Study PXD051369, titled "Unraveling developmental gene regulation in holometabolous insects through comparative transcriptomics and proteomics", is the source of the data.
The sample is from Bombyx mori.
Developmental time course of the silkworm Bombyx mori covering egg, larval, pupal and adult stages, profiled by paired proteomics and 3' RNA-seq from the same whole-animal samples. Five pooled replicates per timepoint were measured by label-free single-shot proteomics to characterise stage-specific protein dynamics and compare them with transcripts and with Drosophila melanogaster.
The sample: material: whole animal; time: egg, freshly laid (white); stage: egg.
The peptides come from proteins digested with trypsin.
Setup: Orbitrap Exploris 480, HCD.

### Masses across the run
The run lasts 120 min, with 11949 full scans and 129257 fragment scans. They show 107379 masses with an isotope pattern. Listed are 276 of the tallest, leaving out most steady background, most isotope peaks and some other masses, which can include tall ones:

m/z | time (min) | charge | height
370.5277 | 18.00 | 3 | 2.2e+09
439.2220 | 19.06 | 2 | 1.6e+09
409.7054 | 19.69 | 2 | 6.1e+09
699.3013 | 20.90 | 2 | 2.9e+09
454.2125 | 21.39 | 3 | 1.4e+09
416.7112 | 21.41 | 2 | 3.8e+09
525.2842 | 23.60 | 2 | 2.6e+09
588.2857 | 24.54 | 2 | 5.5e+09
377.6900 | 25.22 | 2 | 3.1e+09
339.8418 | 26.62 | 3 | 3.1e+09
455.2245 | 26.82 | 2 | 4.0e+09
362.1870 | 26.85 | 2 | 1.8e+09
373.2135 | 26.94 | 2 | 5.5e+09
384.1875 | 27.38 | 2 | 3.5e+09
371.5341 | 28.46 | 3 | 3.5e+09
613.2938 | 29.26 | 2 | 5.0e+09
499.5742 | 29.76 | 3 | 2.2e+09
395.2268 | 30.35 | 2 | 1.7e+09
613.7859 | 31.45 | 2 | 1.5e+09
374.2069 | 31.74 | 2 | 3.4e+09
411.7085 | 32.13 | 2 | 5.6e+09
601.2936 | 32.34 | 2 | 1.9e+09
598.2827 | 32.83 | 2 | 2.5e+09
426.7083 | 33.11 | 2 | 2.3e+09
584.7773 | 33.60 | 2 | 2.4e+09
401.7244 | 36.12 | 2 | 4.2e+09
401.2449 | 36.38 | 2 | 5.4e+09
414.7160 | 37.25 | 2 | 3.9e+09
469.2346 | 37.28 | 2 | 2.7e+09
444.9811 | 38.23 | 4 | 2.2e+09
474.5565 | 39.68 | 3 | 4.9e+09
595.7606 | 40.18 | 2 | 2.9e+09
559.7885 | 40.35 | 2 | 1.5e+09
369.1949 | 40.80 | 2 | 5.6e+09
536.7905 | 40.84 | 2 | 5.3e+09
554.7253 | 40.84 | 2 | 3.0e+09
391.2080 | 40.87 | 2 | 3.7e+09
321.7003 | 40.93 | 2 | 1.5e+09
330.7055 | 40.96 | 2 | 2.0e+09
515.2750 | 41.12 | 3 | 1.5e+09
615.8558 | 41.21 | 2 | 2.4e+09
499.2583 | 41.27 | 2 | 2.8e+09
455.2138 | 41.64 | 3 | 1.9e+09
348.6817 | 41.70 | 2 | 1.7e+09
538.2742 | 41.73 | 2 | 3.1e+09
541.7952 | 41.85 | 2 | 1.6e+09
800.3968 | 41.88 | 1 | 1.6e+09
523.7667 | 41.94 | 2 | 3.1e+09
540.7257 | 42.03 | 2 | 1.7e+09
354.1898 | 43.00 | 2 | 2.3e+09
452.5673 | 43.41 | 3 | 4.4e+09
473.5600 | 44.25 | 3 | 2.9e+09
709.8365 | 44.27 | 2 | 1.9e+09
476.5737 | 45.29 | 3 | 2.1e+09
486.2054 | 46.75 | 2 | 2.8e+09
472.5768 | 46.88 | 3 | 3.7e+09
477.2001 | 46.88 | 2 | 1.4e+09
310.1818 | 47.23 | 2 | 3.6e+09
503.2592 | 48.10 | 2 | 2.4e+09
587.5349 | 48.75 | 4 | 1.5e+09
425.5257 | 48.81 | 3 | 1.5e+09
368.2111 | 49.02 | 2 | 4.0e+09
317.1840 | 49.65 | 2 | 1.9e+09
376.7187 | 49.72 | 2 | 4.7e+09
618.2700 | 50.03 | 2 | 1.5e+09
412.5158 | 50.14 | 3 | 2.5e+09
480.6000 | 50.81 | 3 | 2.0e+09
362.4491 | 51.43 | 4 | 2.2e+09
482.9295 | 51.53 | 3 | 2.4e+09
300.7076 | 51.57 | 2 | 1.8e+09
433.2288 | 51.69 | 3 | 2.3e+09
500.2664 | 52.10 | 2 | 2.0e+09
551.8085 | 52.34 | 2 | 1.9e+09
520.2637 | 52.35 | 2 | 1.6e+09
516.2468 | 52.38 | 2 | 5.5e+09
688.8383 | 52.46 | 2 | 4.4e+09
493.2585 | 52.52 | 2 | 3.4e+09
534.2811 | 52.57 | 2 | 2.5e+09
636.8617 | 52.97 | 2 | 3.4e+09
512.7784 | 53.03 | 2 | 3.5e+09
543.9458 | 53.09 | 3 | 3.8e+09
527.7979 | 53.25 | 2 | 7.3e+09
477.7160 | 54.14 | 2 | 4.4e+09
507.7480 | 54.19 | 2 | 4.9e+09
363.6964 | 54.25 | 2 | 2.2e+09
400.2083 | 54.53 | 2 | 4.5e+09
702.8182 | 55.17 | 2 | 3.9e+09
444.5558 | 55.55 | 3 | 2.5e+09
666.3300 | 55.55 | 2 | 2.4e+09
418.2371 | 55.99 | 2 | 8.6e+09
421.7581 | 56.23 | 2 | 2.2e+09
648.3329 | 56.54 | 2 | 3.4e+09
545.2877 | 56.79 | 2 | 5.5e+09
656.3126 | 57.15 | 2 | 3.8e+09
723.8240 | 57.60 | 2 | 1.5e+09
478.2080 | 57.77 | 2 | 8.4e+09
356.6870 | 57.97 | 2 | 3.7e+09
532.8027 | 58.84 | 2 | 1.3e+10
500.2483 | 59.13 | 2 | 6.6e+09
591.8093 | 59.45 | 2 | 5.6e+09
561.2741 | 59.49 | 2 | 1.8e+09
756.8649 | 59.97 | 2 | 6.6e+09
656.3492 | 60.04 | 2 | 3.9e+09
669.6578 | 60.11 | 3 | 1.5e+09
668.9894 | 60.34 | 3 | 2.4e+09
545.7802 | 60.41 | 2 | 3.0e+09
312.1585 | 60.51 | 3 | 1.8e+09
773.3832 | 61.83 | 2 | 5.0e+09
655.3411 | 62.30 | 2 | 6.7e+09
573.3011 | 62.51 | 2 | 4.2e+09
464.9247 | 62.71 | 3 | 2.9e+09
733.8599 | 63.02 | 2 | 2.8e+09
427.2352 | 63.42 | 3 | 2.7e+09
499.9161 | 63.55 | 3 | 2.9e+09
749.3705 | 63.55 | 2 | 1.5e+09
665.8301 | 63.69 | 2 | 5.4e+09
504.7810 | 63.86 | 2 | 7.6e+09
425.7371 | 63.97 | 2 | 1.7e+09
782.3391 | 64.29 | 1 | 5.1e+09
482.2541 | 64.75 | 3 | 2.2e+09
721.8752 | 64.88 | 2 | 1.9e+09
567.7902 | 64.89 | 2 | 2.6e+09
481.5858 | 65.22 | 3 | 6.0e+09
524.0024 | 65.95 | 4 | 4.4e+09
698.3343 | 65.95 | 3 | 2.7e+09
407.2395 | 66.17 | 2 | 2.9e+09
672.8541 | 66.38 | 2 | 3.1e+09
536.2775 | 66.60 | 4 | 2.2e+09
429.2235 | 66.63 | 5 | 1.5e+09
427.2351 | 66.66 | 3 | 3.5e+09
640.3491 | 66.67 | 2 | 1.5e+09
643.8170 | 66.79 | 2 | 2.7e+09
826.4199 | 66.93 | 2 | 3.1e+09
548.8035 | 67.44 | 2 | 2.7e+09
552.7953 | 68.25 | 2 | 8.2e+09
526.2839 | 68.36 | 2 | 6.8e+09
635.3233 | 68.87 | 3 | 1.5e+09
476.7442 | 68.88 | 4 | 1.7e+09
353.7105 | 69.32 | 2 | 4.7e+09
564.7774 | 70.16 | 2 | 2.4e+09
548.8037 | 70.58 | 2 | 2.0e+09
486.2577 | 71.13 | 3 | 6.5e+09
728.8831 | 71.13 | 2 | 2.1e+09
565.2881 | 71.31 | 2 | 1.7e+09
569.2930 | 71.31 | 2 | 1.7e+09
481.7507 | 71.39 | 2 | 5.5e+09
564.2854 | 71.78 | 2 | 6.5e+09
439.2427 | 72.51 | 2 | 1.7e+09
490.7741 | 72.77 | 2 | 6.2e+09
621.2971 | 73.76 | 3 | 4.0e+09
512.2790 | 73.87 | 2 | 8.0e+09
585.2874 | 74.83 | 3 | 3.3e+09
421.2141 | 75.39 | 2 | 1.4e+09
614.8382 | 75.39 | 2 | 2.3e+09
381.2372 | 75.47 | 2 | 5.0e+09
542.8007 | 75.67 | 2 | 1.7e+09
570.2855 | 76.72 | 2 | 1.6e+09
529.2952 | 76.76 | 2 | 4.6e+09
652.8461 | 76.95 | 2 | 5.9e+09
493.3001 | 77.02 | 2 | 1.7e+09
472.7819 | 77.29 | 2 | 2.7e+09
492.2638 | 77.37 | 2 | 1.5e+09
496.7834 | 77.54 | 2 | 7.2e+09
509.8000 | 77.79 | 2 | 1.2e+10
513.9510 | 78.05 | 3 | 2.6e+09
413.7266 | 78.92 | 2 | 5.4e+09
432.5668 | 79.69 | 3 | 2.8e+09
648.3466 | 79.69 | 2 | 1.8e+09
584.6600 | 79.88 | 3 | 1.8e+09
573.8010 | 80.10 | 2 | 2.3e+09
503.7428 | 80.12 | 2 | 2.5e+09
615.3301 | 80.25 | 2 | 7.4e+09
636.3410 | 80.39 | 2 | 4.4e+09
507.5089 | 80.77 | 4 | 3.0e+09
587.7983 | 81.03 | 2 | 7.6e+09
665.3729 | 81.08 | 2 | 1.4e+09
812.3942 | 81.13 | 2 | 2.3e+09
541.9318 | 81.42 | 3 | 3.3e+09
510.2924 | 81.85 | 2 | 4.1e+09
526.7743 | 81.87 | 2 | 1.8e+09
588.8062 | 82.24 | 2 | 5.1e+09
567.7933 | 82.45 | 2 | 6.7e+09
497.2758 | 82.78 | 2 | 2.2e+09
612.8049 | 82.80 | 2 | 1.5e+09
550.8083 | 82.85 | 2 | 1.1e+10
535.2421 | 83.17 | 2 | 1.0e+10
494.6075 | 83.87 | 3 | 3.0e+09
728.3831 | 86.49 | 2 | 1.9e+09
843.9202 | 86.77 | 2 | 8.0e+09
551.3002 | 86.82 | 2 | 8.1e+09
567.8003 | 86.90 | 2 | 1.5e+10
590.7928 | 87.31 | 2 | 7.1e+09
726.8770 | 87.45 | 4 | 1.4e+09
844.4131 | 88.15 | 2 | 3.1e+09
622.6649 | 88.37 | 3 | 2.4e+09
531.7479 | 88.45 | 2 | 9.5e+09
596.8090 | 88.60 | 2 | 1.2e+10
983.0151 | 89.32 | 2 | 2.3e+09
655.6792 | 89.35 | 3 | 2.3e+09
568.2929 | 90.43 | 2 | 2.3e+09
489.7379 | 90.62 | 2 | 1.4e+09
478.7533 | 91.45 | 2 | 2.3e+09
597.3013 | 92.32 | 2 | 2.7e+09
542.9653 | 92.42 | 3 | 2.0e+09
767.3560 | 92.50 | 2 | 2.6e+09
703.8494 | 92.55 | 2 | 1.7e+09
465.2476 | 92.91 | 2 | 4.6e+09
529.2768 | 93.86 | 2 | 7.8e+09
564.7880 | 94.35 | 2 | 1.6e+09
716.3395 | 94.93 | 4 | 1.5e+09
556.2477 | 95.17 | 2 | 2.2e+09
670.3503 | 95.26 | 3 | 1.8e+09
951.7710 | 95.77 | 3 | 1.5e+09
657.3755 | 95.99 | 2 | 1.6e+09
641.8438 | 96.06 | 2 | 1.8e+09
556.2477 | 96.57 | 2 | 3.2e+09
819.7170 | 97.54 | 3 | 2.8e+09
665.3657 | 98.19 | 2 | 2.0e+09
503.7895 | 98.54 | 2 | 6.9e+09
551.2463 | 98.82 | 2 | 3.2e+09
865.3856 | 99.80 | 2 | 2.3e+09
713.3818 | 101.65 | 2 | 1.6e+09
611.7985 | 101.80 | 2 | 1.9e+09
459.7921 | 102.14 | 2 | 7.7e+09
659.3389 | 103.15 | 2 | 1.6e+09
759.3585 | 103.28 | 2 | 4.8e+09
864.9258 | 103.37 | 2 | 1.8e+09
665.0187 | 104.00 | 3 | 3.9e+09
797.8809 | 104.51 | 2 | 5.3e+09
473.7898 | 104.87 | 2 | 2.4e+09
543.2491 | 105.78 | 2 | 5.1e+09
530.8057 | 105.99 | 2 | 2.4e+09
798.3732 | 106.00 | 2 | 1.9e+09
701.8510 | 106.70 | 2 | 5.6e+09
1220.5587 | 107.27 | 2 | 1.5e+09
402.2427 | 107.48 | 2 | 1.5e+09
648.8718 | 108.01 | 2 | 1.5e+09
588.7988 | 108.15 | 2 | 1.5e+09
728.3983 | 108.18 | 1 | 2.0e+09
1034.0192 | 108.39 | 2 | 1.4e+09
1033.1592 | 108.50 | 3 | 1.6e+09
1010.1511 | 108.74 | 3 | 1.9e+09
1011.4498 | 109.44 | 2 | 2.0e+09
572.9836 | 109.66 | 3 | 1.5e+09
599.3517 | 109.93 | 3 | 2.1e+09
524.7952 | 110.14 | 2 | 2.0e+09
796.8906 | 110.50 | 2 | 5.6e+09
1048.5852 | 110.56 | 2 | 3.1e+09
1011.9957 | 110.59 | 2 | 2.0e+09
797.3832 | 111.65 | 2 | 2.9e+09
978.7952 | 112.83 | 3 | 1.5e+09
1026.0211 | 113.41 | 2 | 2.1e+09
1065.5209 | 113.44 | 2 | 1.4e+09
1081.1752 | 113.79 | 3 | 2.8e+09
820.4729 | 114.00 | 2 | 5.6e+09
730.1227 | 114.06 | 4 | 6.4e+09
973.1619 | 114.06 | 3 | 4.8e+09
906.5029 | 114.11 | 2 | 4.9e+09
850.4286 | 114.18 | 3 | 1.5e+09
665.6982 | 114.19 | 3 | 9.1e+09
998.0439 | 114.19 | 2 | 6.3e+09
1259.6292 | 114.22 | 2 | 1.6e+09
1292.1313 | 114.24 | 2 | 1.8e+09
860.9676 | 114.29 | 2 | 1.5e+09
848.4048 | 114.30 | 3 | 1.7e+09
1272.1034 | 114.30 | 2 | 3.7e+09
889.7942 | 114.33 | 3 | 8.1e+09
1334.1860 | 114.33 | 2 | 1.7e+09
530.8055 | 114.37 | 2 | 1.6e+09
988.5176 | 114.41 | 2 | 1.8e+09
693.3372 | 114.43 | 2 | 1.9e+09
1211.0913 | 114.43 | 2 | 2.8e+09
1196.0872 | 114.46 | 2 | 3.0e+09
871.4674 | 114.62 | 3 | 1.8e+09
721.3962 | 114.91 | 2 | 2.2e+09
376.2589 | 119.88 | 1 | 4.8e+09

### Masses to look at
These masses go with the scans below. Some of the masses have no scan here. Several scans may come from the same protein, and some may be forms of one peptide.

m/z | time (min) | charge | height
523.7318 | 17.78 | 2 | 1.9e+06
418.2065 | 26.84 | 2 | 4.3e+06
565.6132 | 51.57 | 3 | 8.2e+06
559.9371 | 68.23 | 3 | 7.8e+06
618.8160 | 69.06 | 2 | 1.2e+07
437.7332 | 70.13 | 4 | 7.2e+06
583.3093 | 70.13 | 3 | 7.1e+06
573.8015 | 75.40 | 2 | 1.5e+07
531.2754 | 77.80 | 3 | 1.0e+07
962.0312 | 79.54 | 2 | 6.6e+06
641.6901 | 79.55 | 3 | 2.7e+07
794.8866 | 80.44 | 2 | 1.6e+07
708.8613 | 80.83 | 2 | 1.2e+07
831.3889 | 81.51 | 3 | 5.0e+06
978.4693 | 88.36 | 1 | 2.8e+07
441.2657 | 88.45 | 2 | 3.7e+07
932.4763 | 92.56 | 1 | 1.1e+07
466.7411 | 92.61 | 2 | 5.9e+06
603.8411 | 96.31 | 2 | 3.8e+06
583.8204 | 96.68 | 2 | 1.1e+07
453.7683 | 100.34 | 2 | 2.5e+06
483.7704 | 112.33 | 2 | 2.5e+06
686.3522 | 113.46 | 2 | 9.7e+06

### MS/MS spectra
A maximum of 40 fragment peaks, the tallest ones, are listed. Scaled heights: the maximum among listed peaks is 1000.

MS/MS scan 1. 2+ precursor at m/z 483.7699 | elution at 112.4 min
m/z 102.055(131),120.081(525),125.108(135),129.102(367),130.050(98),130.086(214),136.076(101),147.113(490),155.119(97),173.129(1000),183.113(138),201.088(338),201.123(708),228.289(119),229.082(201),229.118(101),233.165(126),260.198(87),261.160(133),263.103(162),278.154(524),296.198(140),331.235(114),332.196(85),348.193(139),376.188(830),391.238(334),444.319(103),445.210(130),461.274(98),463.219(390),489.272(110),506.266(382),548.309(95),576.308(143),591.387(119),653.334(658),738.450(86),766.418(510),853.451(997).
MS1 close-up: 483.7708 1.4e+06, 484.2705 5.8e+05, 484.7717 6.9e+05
Peak annotations:
* 147.113 = y1
* 278.154 = y2
* 391.238 = y3
* 506.266 = y4
* 653.334 = y5
* 766.418 = y6
* 853.451 = y7
* 201.123 = b2
* 461.274 = b4
* 576.308 = b5
* 129.102 = y1-H2O
* 130.086 = y1-NH3
* 183.113 = b2-H2O
* 296.198 = b3-H2O
* 173.129 = a2
* 548.309 = a5
* 229.118 = internal DL
* 233.165 = internal LF-CO
* 261.160 = internal LF
* 263.103 = internal FD
* 348.193 = internal SLF
* 376.188 = internal LFD
* 463.219 = internal SLFD
* 489.272 = internal LFDL
* 120.081 = F immonium
Sequence: LSLFDLMK
Estimated probability: 0.99
Close rivals: nothing close
Protein: Serpin domain-containing protein (100272177, A0A8R2LZA9)

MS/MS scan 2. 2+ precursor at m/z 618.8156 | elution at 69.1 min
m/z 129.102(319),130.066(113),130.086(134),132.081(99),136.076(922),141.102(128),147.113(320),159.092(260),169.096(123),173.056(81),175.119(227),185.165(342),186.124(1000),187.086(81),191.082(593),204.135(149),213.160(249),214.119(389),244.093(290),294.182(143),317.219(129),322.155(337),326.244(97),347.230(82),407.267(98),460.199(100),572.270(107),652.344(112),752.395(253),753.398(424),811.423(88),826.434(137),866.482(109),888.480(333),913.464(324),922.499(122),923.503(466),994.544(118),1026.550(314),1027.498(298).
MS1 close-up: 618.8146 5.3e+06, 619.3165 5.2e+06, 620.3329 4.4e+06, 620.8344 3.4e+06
Peak annotations:
* 175.119 = y1
* 752.395 = y6
* 922.499 = y8
* 173.056 = b2
* 244.093 = b3
* 136.076 = Y immonium
Sequence: GDAAGITIEAYR
Estimated probability: 0.90
Close rivals: nothing close
Protein: Uncharacterized protein (A0A8R2R7P3)

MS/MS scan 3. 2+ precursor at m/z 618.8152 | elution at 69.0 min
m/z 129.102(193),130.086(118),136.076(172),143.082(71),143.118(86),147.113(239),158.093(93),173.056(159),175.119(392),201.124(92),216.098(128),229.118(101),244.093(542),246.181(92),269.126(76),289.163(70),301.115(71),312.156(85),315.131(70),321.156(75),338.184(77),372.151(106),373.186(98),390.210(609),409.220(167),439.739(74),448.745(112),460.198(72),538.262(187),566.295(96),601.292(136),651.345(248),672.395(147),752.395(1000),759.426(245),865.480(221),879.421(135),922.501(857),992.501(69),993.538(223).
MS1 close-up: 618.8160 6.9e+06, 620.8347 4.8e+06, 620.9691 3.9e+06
The same precursor as scan 2 and at about the same time. Shared peaks include scan 2's b2, b3, y1, y6 and y8.
Peak annotations:
* 175.119 = y1
* 338.184 = y2
* 409.220 = y3
* 538.262 = y4
* 651.345 = y5
* 752.395 = y6
* 865.480 = y7
* 922.501 = y8
* 993.538 = y9
* 173.056 = b2
* 244.093 = b3
* 315.131 = b4
* 372.151 = b5
* 158.093 = y1-NH3
* 321.156 = y2-NH3
* 216.098 = a3
* 143.082 = internal AA
* 136.076 = Y immonium
Sequence: GDAAGITIEAYR
Estimated probability: 0.99
Close rivals: nothing close
Protein: Uncharacterized protein (A0A8R2R7P3)

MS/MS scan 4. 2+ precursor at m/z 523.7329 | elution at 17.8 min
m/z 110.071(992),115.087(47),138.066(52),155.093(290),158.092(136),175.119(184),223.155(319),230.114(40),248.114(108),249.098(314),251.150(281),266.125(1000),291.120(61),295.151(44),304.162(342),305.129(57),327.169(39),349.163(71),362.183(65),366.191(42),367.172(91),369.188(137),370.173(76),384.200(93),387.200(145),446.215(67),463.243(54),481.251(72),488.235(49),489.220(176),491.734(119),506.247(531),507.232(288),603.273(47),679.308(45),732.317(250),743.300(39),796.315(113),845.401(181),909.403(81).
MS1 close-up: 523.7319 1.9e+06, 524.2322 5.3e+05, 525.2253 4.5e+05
Peak annotations:
* 175.119 = y1
* 304.162 = y2
* 796.315 = y6
* 909.403 = y7
* 251.150 = b2
* 743.300 = b6
* 158.092 = y1-NH3
* 603.273 = y5-CH4SO
* 732.317 = y6-CH4SO
* 845.401 = y7-CH4SO
* 362.183 = b3-H2O
* 679.308 = b6-CH4SO
* 223.155 = a2
* 491.734 = p-CH4SO++
* 110.071 = H immonium
Sequence: HLETM(ox)DER
Estimated probability: 0.99
Close rivals: nothing close
Protein: Uncharacterized protein (A0A8R2R7P3)

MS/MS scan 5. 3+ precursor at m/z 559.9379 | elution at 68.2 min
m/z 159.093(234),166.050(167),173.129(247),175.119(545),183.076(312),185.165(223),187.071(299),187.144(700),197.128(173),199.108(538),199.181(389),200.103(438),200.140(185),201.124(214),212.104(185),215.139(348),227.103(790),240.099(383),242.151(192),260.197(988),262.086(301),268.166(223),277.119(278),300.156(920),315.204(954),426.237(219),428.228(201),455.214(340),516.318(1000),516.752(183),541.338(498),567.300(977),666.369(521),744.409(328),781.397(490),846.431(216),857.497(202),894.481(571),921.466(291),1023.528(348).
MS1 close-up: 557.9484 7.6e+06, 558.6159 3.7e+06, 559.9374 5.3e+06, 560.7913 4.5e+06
Peak annotations:
* 428.228 = y4
* 921.466 = y8
* 240.099 = b2
* 516.752 = y9-NH3++
* 212.104 = a2
Sequence: (pyro)-QQFELQNIEHHSGK
Estimated probability: 0.60
Close rivals: something unlisted, probability 0.40
Protein: Uncharacterized protein (A0A8R2R7P3), if the peptide is right

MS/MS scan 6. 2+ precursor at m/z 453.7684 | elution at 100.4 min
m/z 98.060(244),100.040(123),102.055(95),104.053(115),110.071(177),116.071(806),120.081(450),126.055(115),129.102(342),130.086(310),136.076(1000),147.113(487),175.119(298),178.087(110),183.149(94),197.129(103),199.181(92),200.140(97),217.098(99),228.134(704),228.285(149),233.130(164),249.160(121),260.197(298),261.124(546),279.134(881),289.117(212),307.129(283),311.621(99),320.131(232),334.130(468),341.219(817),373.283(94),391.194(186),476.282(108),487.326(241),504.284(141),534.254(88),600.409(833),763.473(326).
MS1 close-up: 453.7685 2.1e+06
Peak annotations:
* 147.113 = y1
* 260.197 = y2
* 373.283 = y3
* 487.326 = y4
* 600.409 = y5
* 763.473 = y6
* 307.129 = b2
* 534.254 = b4
* 129.102 = y1-H2O
* 130.086 = y1-NH3
* 289.117 = b2-H2O
* 116.071 = a1
* 279.134 = a2
* 200.140 = internal LN-CO
* 228.134 = internal LN
* 341.219 = internal LNL
* 504.284 = internal YLNL
* 136.076 = Y immonium
Sequence: (ac)-TYLNLIK
Estimated probability: 0.85
Close rivals: something unlisted, probability 0.15
Protein: Uncharacterized protein (A0A8R2R7P3)

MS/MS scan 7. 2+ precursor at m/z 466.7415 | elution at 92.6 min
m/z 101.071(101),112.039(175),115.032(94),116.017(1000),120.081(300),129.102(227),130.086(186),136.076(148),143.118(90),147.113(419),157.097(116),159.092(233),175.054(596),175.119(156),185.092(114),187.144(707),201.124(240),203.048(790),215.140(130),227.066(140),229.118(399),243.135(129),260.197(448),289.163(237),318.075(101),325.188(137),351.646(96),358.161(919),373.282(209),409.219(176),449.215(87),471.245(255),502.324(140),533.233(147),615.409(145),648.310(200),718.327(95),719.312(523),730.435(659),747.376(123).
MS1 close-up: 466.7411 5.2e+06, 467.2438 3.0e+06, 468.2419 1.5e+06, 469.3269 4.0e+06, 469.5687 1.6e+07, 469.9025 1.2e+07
Peak annotations:
* 147.113 = y1
* 260.197 = y2
* 373.282 = y3
* 502.324 = y4
* 615.409 = y5
* 730.435 = y6
* 203.048 = b1
* 318.075 = b2
* 129.102 = y1-H2O
* 130.086 = y1-NH3
* 175.054 = a1
* 358.161 = internal DLE
* 471.245 = internal DLEI
Sequence: (ac)-C(cam)DLEILK
Estimated probability: 0.99
Close rivals: nothing close
Protein: Uncharacterized protein (A0A8R2R7P3)

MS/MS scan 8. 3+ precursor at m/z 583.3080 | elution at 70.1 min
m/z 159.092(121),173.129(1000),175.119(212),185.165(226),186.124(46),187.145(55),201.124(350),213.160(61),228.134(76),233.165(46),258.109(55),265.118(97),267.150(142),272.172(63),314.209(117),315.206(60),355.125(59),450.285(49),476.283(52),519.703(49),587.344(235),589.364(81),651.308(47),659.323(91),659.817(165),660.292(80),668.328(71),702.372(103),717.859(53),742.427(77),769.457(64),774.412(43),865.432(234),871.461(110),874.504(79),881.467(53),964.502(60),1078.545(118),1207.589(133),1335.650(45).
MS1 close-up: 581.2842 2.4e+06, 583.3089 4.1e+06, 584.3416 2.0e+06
Peak annotations:
* 175.119 = y1
* 450.285 = y3
* 587.344 = y4
* 702.372 = y5
* 865.432 = y6
* 964.502 = y7
* 1078.545 = y8
* 1207.589 = y9
* 1335.650 = y10
* 668.328 = y10++
* 717.859 = y11++
* 774.412 = y12++
* 201.124 = b2
* 314.209 = b3
* 659.323 = y10-H2O++
* 659.817 = y10-NH3++
* 173.129 = a2
* 185.165 = internal LV-CO
* 213.160 = internal LV
* 228.134 = internal VQ
* 258.109 = internal QE
Sequence: SILVQENVYDHFKR
Estimated probability: 0.99
Close rivals: nothing close
Protein: Uncharacterized protein (A0A8R2R7P3)

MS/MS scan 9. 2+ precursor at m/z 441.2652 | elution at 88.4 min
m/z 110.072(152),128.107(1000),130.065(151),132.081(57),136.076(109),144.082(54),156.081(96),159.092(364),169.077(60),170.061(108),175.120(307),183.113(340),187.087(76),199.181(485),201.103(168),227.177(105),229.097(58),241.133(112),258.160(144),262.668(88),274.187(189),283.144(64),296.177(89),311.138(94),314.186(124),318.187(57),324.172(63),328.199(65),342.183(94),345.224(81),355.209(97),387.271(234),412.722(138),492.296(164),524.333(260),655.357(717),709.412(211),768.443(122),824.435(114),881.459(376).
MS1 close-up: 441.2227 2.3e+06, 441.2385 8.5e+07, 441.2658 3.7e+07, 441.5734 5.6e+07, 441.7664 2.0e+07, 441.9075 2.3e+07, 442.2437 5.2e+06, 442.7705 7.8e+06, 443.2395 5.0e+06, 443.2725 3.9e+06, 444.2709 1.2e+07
Peak annotations:
* 175.120 = y1
* 345.224 = y3
* 492.296 = y4
* 655.357 = y5
* 768.443 = y6
* 227.177 = b2
* 328.199 = y3-NH3
* 199.181 = a2
* 136.076 = Y immonium
Sequence: IIYFLGR
Estimated probability: 0.99
Close rivals: nothing close
Protein: Uncharacterized protein (A0A8R2R7P3)

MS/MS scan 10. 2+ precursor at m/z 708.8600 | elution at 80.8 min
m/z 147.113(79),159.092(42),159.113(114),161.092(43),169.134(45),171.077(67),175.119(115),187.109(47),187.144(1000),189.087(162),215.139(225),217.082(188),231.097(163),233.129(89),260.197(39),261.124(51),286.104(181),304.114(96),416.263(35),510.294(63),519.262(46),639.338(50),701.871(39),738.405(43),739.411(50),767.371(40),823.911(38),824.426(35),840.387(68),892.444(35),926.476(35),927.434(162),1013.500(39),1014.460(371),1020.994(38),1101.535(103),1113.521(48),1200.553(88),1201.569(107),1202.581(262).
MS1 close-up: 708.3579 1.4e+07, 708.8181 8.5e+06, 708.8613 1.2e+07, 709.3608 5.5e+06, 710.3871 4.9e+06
Peak annotations:
* 147.113 = y1
* 260.197 = y2
* 510.294 = y4
* 639.338 = y5
* 738.405 = y6
* 926.476 = y8
* 1013.500 = y9
* 1201.569 = y11
* 215.139 = b2
* 187.144 = a2
* 739.411 = y6 M+1
* 1202.581 = y11 M+1
Sequence: TITSSGMVESYLK as its M+1 isotope
Estimated probability: 0.99
Close rivals: nothing close
Protein: Uncharacterized protein (A0A8R2R7P3)

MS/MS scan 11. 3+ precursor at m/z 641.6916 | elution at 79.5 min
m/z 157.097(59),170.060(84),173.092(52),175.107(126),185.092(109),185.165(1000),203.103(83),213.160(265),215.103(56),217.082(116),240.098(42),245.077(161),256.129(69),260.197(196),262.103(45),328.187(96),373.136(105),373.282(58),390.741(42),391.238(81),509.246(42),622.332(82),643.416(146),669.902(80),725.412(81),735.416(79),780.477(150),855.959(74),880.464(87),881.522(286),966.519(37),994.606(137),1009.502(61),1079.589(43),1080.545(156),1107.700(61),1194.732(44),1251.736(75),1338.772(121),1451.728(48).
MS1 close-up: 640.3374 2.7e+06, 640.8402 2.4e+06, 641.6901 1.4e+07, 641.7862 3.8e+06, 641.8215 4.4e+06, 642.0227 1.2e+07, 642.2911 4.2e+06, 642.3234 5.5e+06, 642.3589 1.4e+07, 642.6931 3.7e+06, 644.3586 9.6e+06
Peak annotations:
* 260.197 = y2
* 373.282 = y3
* 643.416 = y6
* 780.477 = y7
* 390.741 = y7++
* 881.522 = y8
* 994.606 = y9
* 1107.700 = y10
* 1194.732 = y11
* 1251.736 = y12
* 1338.772 = y13
* 669.902 = y13++
* 855.959 = y16++
* 213.160 = b2
* 328.187 = b3
* 1451.728 = b14
* 725.412 = y14-NH3++
* 880.464 = b17-NH3++
* 185.165 = a2
* 215.103 = internal VD
* 217.082 = internal DE-CO
* 245.077 = internal DE
* 373.136 = internal DEQ
Sequence: LVDEQSGSLITHGNVLIK
Estimated probability: 0.99
Close rivals: nothing close
Protein: Uncharacterized protein (A0A8R2R7P3)

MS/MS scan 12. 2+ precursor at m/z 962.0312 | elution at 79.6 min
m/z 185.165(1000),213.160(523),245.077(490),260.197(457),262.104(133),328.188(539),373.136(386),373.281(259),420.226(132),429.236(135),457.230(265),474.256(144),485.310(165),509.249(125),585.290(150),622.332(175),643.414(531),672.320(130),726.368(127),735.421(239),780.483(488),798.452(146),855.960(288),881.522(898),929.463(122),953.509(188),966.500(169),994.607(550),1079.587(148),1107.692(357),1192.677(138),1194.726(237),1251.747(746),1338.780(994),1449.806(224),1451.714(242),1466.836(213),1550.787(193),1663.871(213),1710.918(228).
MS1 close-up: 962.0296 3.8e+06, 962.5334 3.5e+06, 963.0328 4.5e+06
Same neutral mass as scan 11, at another charge and at about the same time. The peaks in common include scan 11's y7, y8, y9, y10, y11, y12, y13 and y16++.
Peak annotations:
* 260.197 = y2
* 373.281 = y3
* 643.414 = y6
* 780.483 = y7
* 881.522 = y8
* 994.607 = y9
* 1107.692 = y10
* 1194.726 = y11
* 1251.747 = y12
* 1338.780 = y13
* 1466.836 = y14
* 798.452 = y15++
* 1710.918 = y16
* 855.960 = y16++
* 213.160 = b2
* 328.188 = b3
* 457.230 = b4
* 585.290 = b5
* 672.320 = b6
* 929.463 = b9
* 1451.714 = b14
* 726.368 = b14++
* 1550.787 = b15
* 1663.871 = b16
* 1449.806 = y14-NH3
* 185.165 = a2
* 429.236 = a4
* 245.077 = internal DE
* 373.136 = internal DEQ
Sequence: LVDEQSGSLITHGNVLIK
Estimated probability: 0.99
Close rivals: nothing close
Protein: Uncharacterized protein (A0A8R2R7P3)

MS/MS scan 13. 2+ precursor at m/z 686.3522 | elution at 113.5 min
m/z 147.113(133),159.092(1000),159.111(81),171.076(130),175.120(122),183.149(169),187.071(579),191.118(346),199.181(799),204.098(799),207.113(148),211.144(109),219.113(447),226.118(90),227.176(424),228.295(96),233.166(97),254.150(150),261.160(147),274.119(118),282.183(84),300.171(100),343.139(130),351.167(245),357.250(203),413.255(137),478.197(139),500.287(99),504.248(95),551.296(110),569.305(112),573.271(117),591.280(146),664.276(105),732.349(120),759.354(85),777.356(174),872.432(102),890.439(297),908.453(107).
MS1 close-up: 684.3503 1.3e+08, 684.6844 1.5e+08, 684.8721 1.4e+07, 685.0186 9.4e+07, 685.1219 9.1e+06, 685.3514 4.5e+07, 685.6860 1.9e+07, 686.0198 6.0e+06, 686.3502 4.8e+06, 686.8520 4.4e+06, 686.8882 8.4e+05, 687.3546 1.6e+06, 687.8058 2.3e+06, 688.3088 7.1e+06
Peak annotations:
* 204.098 = y2
* 351.167 = y3
* 227.176 = b2
* 413.255 = b3
* 500.287 = b4
* 908.453 = b8
* 187.071 = y2-NH3
* 569.305 = b5-H2O
* 890.439 = b8-H2O
* 199.181 = a2
* 191.118 = internal FA-CO
* 219.113 = internal FA
* 233.166 = internal IF-CO
* 261.160 = internal IF
* 274.119 = internal WS
* 300.171 = internal IW
* 159.092 = W immonium
Sequence: LIWSSYGTIFAN
Estimated probability: 0.99
Close rivals: nothing close
Protein: Uncharacterized protein (A0A8R2R7P3)

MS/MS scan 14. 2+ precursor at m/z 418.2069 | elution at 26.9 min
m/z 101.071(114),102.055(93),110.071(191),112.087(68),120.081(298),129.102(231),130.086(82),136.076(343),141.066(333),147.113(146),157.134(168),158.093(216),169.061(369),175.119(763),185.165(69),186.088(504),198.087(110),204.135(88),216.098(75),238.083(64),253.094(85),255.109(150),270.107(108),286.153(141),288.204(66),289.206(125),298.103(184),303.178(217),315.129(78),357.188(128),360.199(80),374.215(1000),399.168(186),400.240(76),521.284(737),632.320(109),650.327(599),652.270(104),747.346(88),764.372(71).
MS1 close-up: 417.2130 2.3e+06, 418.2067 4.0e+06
Peak annotations:
* 175.119 = y1
* 303.178 = y2
* 374.215 = y3
* 521.284 = y4
* 650.327 = y5
* 764.372 = y6
* 186.088 = b2
* 315.129 = b3
* 286.153 = y2-NH3
* 357.188 = y3-NH3
* 632.320 = y5-H2O
* 747.346 = y6-NH3
* 169.061 = b2-NH3
* 298.103 = b3-NH3
* 158.093 = a2
* 101.071 = Q immonium
* 102.055 = E immonium
* 112.087 = R-NH3 immonium
* 120.081 = F immonium
Sequence: ANEFAQR
Estimated probability: 0.99
Close rivals: nothing close
Protein: Uncharacterized protein (A0A8R2R7P3)

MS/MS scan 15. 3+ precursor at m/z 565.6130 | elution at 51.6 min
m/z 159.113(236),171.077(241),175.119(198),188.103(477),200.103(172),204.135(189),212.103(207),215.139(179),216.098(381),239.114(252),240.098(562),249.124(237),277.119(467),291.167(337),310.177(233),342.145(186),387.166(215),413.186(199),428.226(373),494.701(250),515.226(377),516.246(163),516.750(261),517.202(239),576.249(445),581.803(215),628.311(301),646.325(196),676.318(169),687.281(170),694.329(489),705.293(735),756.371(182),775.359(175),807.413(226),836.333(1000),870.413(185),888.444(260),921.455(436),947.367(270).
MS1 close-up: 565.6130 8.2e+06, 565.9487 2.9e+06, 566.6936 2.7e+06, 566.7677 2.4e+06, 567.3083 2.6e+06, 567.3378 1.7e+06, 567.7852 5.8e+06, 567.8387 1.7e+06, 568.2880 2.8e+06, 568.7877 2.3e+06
Peak annotations:
* 204.135 = y2
* 291.167 = y3
* 428.226 = y4
* 694.329 = y6
* 807.413 = y7
* 921.455 = y8
* 581.803 = y10++
* 646.325 = b5
* 676.318 = y6-H2O
* 516.750 = y9-NH3++
* 239.114 = b2-H2O
* 240.098 = b2-NH3
* 387.166 = b3-NH3
* 515.226 = b4-H2O
* 628.311 = b5-H2O
* 756.371 = b6-H2O
* 870.413 = b7-H2O
* 249.124 = internal FE-CO
* 277.119 = internal FE
Sequence: QQFELQNIEHHSGK
Estimated probability: 0.99
Close rivals: nothing close
Protein: Uncharacterized protein (A0A8R2R7P3)

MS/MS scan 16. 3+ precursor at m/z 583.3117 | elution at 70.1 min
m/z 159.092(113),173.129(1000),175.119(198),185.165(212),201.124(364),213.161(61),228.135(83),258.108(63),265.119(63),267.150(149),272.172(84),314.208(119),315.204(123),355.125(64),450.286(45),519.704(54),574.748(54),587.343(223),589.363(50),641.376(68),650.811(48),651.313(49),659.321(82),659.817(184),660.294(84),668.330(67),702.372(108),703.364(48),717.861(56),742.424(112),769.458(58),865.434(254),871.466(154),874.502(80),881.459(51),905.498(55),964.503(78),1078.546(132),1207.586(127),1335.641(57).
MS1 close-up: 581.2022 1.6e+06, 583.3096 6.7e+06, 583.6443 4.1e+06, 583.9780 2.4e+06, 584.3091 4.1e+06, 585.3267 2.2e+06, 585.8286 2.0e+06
The same precursor as scan 8 and at about the same time. The peaks in common include that scan's y5, y6, y7, y8, y9, y10, y10++ and y11++.
Peak annotations:
* 175.119 = y1
* 450.286 = y3
* 587.343 = y4
* 702.372 = y5
* 865.434 = y6
* 964.503 = y7
* 1078.546 = y8
* 1207.586 = y9
* 1335.641 = y10
* 668.330 = y10++
* 717.861 = y11++
* 201.124 = b2
* 314.208 = b3
* 659.321 = y10-H2O++
* 659.817 = y10-NH3++
* 173.129 = a2
* 185.165 = internal LV-CO
* 213.161 = internal LV
* 228.135 = internal VQ
* 258.108 = internal QE
Sequence: SILVQENVYDHFKR
Estimated probability: 0.99
Close rivals: nothing close
Protein: Uncharacterized protein (A0A8R2R7P3)

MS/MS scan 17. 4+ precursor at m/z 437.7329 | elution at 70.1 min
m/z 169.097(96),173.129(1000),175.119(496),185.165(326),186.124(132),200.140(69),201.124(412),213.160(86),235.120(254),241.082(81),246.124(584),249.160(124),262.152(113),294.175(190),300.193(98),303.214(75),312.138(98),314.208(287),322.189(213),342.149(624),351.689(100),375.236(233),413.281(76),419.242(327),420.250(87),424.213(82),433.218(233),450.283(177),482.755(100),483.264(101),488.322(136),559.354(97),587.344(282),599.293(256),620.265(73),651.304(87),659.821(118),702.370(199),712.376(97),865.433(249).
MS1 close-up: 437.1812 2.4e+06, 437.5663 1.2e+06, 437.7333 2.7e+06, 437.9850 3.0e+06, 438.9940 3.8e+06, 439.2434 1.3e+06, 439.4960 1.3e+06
The same neutral mass as scan 8, in a different charge state and at about the same time. The peaks in common include that scan's b2, b3, y1, y3, y4, y5 and y6.
Peak annotations:
* 175.119 = y1
* 303.214 = y2
* 450.283 = y3
* 587.344 = y4
* 294.175 = y4++
* 702.370 = y5
* 351.689 = y5++
* 865.433 = y6
* 433.218 = y6++
* 482.755 = y7++
* 201.124 = b2
* 314.208 = b3
* 413.281 = b4
* 424.213 = y6-H2O++
* 659.821 = y10-NH3++
* 173.129 = a2
* 185.165 = internal LV-CO
* 213.160 = internal LV
Sequence: SILVQENVYDHFKR
Estimated probability: 0.99
Close rivals: nothing close
Protein: Uncharacterized protein (A0A8R2R7P3)

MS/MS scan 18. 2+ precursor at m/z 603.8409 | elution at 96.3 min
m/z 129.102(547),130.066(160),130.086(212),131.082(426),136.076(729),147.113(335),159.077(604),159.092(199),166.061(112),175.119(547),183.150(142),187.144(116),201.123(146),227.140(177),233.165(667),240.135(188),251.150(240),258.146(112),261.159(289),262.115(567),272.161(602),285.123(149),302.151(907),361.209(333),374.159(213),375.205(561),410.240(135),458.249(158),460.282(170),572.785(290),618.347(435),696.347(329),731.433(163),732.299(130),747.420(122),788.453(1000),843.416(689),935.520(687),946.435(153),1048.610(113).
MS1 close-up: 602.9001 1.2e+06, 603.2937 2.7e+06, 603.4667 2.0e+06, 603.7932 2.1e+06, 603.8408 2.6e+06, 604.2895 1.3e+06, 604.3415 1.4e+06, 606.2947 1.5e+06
Peak annotations:
* 147.113 = y1
* 361.209 = y3
* 460.282 = y4
* 618.347 = y6
* 731.433 = y7
* 788.453 = y8
* 935.520 = y9
* 1048.610 = y10
* 159.077 = b2
* 272.161 = b3
* 129.102 = y1-H2O
* 130.086 = y1-NH3
* 131.082 = a2
* 240.135 = internal GTV-H2O
* 258.146 = internal GTV
* 375.205 = internal FGLG
Sequence: SALFGLGTVVDK
Estimated probability: 0.99
Close rivals: nothing close
Protein: Uncharacterized protein (A0A8R2R7P3)

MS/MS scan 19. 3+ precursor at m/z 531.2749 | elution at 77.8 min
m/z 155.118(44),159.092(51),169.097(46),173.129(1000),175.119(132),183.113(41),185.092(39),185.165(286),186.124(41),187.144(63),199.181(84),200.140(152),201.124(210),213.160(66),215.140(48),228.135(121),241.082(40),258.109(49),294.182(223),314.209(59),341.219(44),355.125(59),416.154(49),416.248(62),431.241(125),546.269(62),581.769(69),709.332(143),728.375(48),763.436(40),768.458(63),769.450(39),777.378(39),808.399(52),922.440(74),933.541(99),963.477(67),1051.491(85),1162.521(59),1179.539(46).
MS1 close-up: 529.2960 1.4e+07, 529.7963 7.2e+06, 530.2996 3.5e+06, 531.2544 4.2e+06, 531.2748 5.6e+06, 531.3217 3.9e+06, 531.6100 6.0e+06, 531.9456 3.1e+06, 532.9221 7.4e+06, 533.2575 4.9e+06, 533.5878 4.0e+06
Against scan 8, the neutral mass is about 156.10 Da lighter. The peaks in common include that scan's b2 and b3. Moved by the same mass: that scan's y3 to 294.182 (y2 here), y4 to 431.241 (y3 here), y5 to 546.269 (y4 here), y6 to 709.332 (y5 here), y7 to 808.399 (y6 here).
Peak annotations:
* 294.182 = y2
* 431.241 = y3
* 546.269 = y4
* 709.332 = y5
* 808.399 = y6
* 922.440 = y7
* 1051.491 = y8
* 1179.539 = y9
* 201.124 = b2
* 314.209 = b3
* 1162.521 = y9-NH3
* 581.769 = y9-NH3++
* 183.113 = b2-H2O
* 173.129 = a2
* 185.165 = internal LV-CO
* 200.140 = internal VQ-CO
* 213.160 = internal LV
* 228.135 = internal VQ
* 258.109 = internal QE
* 341.219 = internal LVQ
* 416.154 = internal YDH
Sequence: SILVQENVYDHFK
Estimated probability: 0.99
Close rivals: nothing close
Protein: Uncharacterized protein (A0A8R2R7P3)

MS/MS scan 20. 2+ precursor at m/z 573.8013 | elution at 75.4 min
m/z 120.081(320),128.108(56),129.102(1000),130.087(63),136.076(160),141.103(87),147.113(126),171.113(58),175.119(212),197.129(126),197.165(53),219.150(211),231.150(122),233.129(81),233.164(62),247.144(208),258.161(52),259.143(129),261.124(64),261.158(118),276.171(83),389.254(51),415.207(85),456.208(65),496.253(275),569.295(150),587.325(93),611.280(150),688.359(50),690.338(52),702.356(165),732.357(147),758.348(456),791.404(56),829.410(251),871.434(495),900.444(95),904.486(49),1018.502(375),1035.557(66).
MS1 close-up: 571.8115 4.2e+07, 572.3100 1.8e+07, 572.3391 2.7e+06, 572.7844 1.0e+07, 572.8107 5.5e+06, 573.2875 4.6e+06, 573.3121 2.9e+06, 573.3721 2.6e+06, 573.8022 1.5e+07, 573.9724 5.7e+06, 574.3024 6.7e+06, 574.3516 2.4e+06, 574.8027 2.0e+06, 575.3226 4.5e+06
Peak annotations:
* 175.119 = y1
* 496.253 = y4
* 611.280 = y5
* 758.348 = y6
* 871.434 = y7
* 1018.502 = y8
* 276.171 = b2
* 389.254 = b3
* 258.161 = b2-H2O
* 259.143 = b2-NH3
* 233.164 = internal FI-CO
* 261.158 = internal FI
* 120.081 = F immonium
* 136.076 = Y immonium
Sequence: KFIFDYTGR
Estimated probability: 0.99
Close rivals: nothing close
Protein: Uncharacterized protein (A0A8R2R7P3)

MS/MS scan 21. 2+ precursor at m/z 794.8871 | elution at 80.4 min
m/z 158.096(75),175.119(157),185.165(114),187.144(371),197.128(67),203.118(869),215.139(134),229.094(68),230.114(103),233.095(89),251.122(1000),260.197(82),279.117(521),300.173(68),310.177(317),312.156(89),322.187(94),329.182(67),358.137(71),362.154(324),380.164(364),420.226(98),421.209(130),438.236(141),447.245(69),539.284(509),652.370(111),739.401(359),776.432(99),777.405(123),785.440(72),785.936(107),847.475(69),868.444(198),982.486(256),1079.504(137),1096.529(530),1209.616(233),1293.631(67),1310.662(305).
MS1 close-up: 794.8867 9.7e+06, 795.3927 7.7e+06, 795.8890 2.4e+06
Peak annotations:
* 310.177 = y2
* 438.236 = y3
* 539.284 = y4
* 652.370 = y5
* 739.401 = y6
* 868.444 = y7
* 982.486 = y8
* 1096.529 = y9
* 1209.616 = y10
* 1310.662 = y11
* 279.117 = b2
* 380.164 = b3
* 420.226 = y3-H2O
* 421.209 = y3-NH3
* 1079.504 = y9-NH3
* 1293.631 = y11-NH3
* 362.154 = b3-H2O
* 251.122 = a2
* 187.144 = internal TL-CO
* 197.128 = internal TL-H2O
* 215.139 = internal TL
* 229.094 = internal NN
* 230.114 = internal TQ
* 233.095 = internal MT
* 329.182 = internal TLN
* 358.137 = internal NNE
Sequence: FMTLNNESITQYK
Estimated probability: 0.99
Close rivals: nothing close
Protein: Uncharacterized protein (A0A8R2R7P3)

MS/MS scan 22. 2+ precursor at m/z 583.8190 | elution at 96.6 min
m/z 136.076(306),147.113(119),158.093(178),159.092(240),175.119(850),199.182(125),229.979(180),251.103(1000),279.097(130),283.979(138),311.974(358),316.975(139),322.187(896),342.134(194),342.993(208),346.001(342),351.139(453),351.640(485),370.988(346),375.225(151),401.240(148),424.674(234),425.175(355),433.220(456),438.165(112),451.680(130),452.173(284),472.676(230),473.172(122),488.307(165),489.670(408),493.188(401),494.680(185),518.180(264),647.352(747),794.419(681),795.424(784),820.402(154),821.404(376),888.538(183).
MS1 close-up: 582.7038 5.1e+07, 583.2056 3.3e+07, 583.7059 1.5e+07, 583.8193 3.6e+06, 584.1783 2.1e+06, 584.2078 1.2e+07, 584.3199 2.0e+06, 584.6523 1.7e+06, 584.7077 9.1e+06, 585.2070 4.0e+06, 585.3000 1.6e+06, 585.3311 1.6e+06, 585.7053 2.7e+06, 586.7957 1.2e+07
Peak annotations:
* 147.113 = y1
* 375.225 = y3
* 488.307 = y4
* 888.538 = y8
* 279.097 = b2
* 251.103 = a2
* 136.076 = Y immonium
Sequence: DYSSLIILDK
Estimated probability: 0.90
Close rivals: nothing close
Protein: Uncharacterized protein (A0A8R2R7P3)

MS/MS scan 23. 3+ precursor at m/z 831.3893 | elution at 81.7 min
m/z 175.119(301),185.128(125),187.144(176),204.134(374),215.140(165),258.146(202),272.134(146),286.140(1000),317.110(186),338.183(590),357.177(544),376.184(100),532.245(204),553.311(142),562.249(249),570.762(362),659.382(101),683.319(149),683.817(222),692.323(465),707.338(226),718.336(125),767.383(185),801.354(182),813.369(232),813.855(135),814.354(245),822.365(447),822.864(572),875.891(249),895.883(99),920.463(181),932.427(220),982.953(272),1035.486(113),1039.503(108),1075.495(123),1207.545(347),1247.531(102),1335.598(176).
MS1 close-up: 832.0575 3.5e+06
Peak annotations: nothing assigned
Sequence: unassigned

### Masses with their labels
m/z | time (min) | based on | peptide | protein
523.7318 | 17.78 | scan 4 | HLETM(ox)DER | Uncharacterized protein (A0A8R2R7P3)
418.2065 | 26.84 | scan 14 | ANEFAQR | Uncharacterized protein (A0A8R2R7P3)
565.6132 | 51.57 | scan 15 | QQFELQNIEHHSGK | Uncharacterized protein (A0A8R2R7P3)
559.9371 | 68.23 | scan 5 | (pyro)-QQFELQNIEHHSGK (uncertain) | Uncharacterized protein (A0A8R2R7P3), if the peptide is right
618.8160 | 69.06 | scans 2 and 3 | GDAAGITIEAYR | Uncharacterized protein (A0A8R2R7P3)
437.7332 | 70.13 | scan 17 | SILVQENVYDHFKR | Uncharacterized protein (A0A8R2R7P3)
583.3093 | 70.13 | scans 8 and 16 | SILVQENVYDHFKR | Uncharacterized protein (A0A8R2R7P3)
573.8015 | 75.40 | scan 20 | KFIFDYTGR | Uncharacterized protein (A0A8R2R7P3)
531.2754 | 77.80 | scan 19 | SILVQENVYDHFK | Uncharacterized protein (A0A8R2R7P3)
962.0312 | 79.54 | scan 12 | LVDEQSGSLITHGNVLIK | Uncharacterized protein (A0A8R2R7P3)
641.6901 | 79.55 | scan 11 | LVDEQSGSLITHGNVLIK | Uncharacterized protein (A0A8R2R7P3)
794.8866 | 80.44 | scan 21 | FMTLNNESITQYK | Uncharacterized protein (A0A8R2R7P3)
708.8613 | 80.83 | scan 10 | TITSSGMVESYLK as its M+1 isotope | Uncharacterized protein (A0A8R2R7P3)
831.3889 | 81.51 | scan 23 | no label | -
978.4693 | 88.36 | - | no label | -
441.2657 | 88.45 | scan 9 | IIYFLGR | Uncharacterized protein (A0A8R2R7P3)
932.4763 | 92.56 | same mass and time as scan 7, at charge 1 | (ac)-C(cam)DLEILK | Uncharacterized protein (A0A8R2R7P3)
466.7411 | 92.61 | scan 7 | (ac)-C(cam)DLEILK | Uncharacterized protein (A0A8R2R7P3)
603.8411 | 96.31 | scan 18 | SALFGLGTVVDK | Uncharacterized protein (A0A8R2R7P3)
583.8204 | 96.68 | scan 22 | DYSSLIILDK | Uncharacterized protein (A0A8R2R7P3)
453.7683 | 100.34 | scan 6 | (ac)-TYLNLIK | Uncharacterized protein (A0A8R2R7P3)
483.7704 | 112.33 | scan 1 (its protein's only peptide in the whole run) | LSLFDLMK | Serpin domain-containing protein (A0A8R2LZA9) (rests on one peptide)
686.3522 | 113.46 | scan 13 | LIWSSYGTIFAN | Uncharacterized protein (A0A8R2R7P3)

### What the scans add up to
- Scans 2, 3, 4, 6, 7, 8, 9, 10, 11, 12, 13, 14, 15, 16, 17, 18, 19, 20, 21 and 22: 16 peptides of Uncharacterized protein (A0A8R2R7P3). These scans cover residues 2-8, 13-25, 60-80, 115-135, 157-163, 190-199, 248-261, 291-311, 421-445, 467-478 and 513-524 of its 524 residues. Scan 5 may belong here too.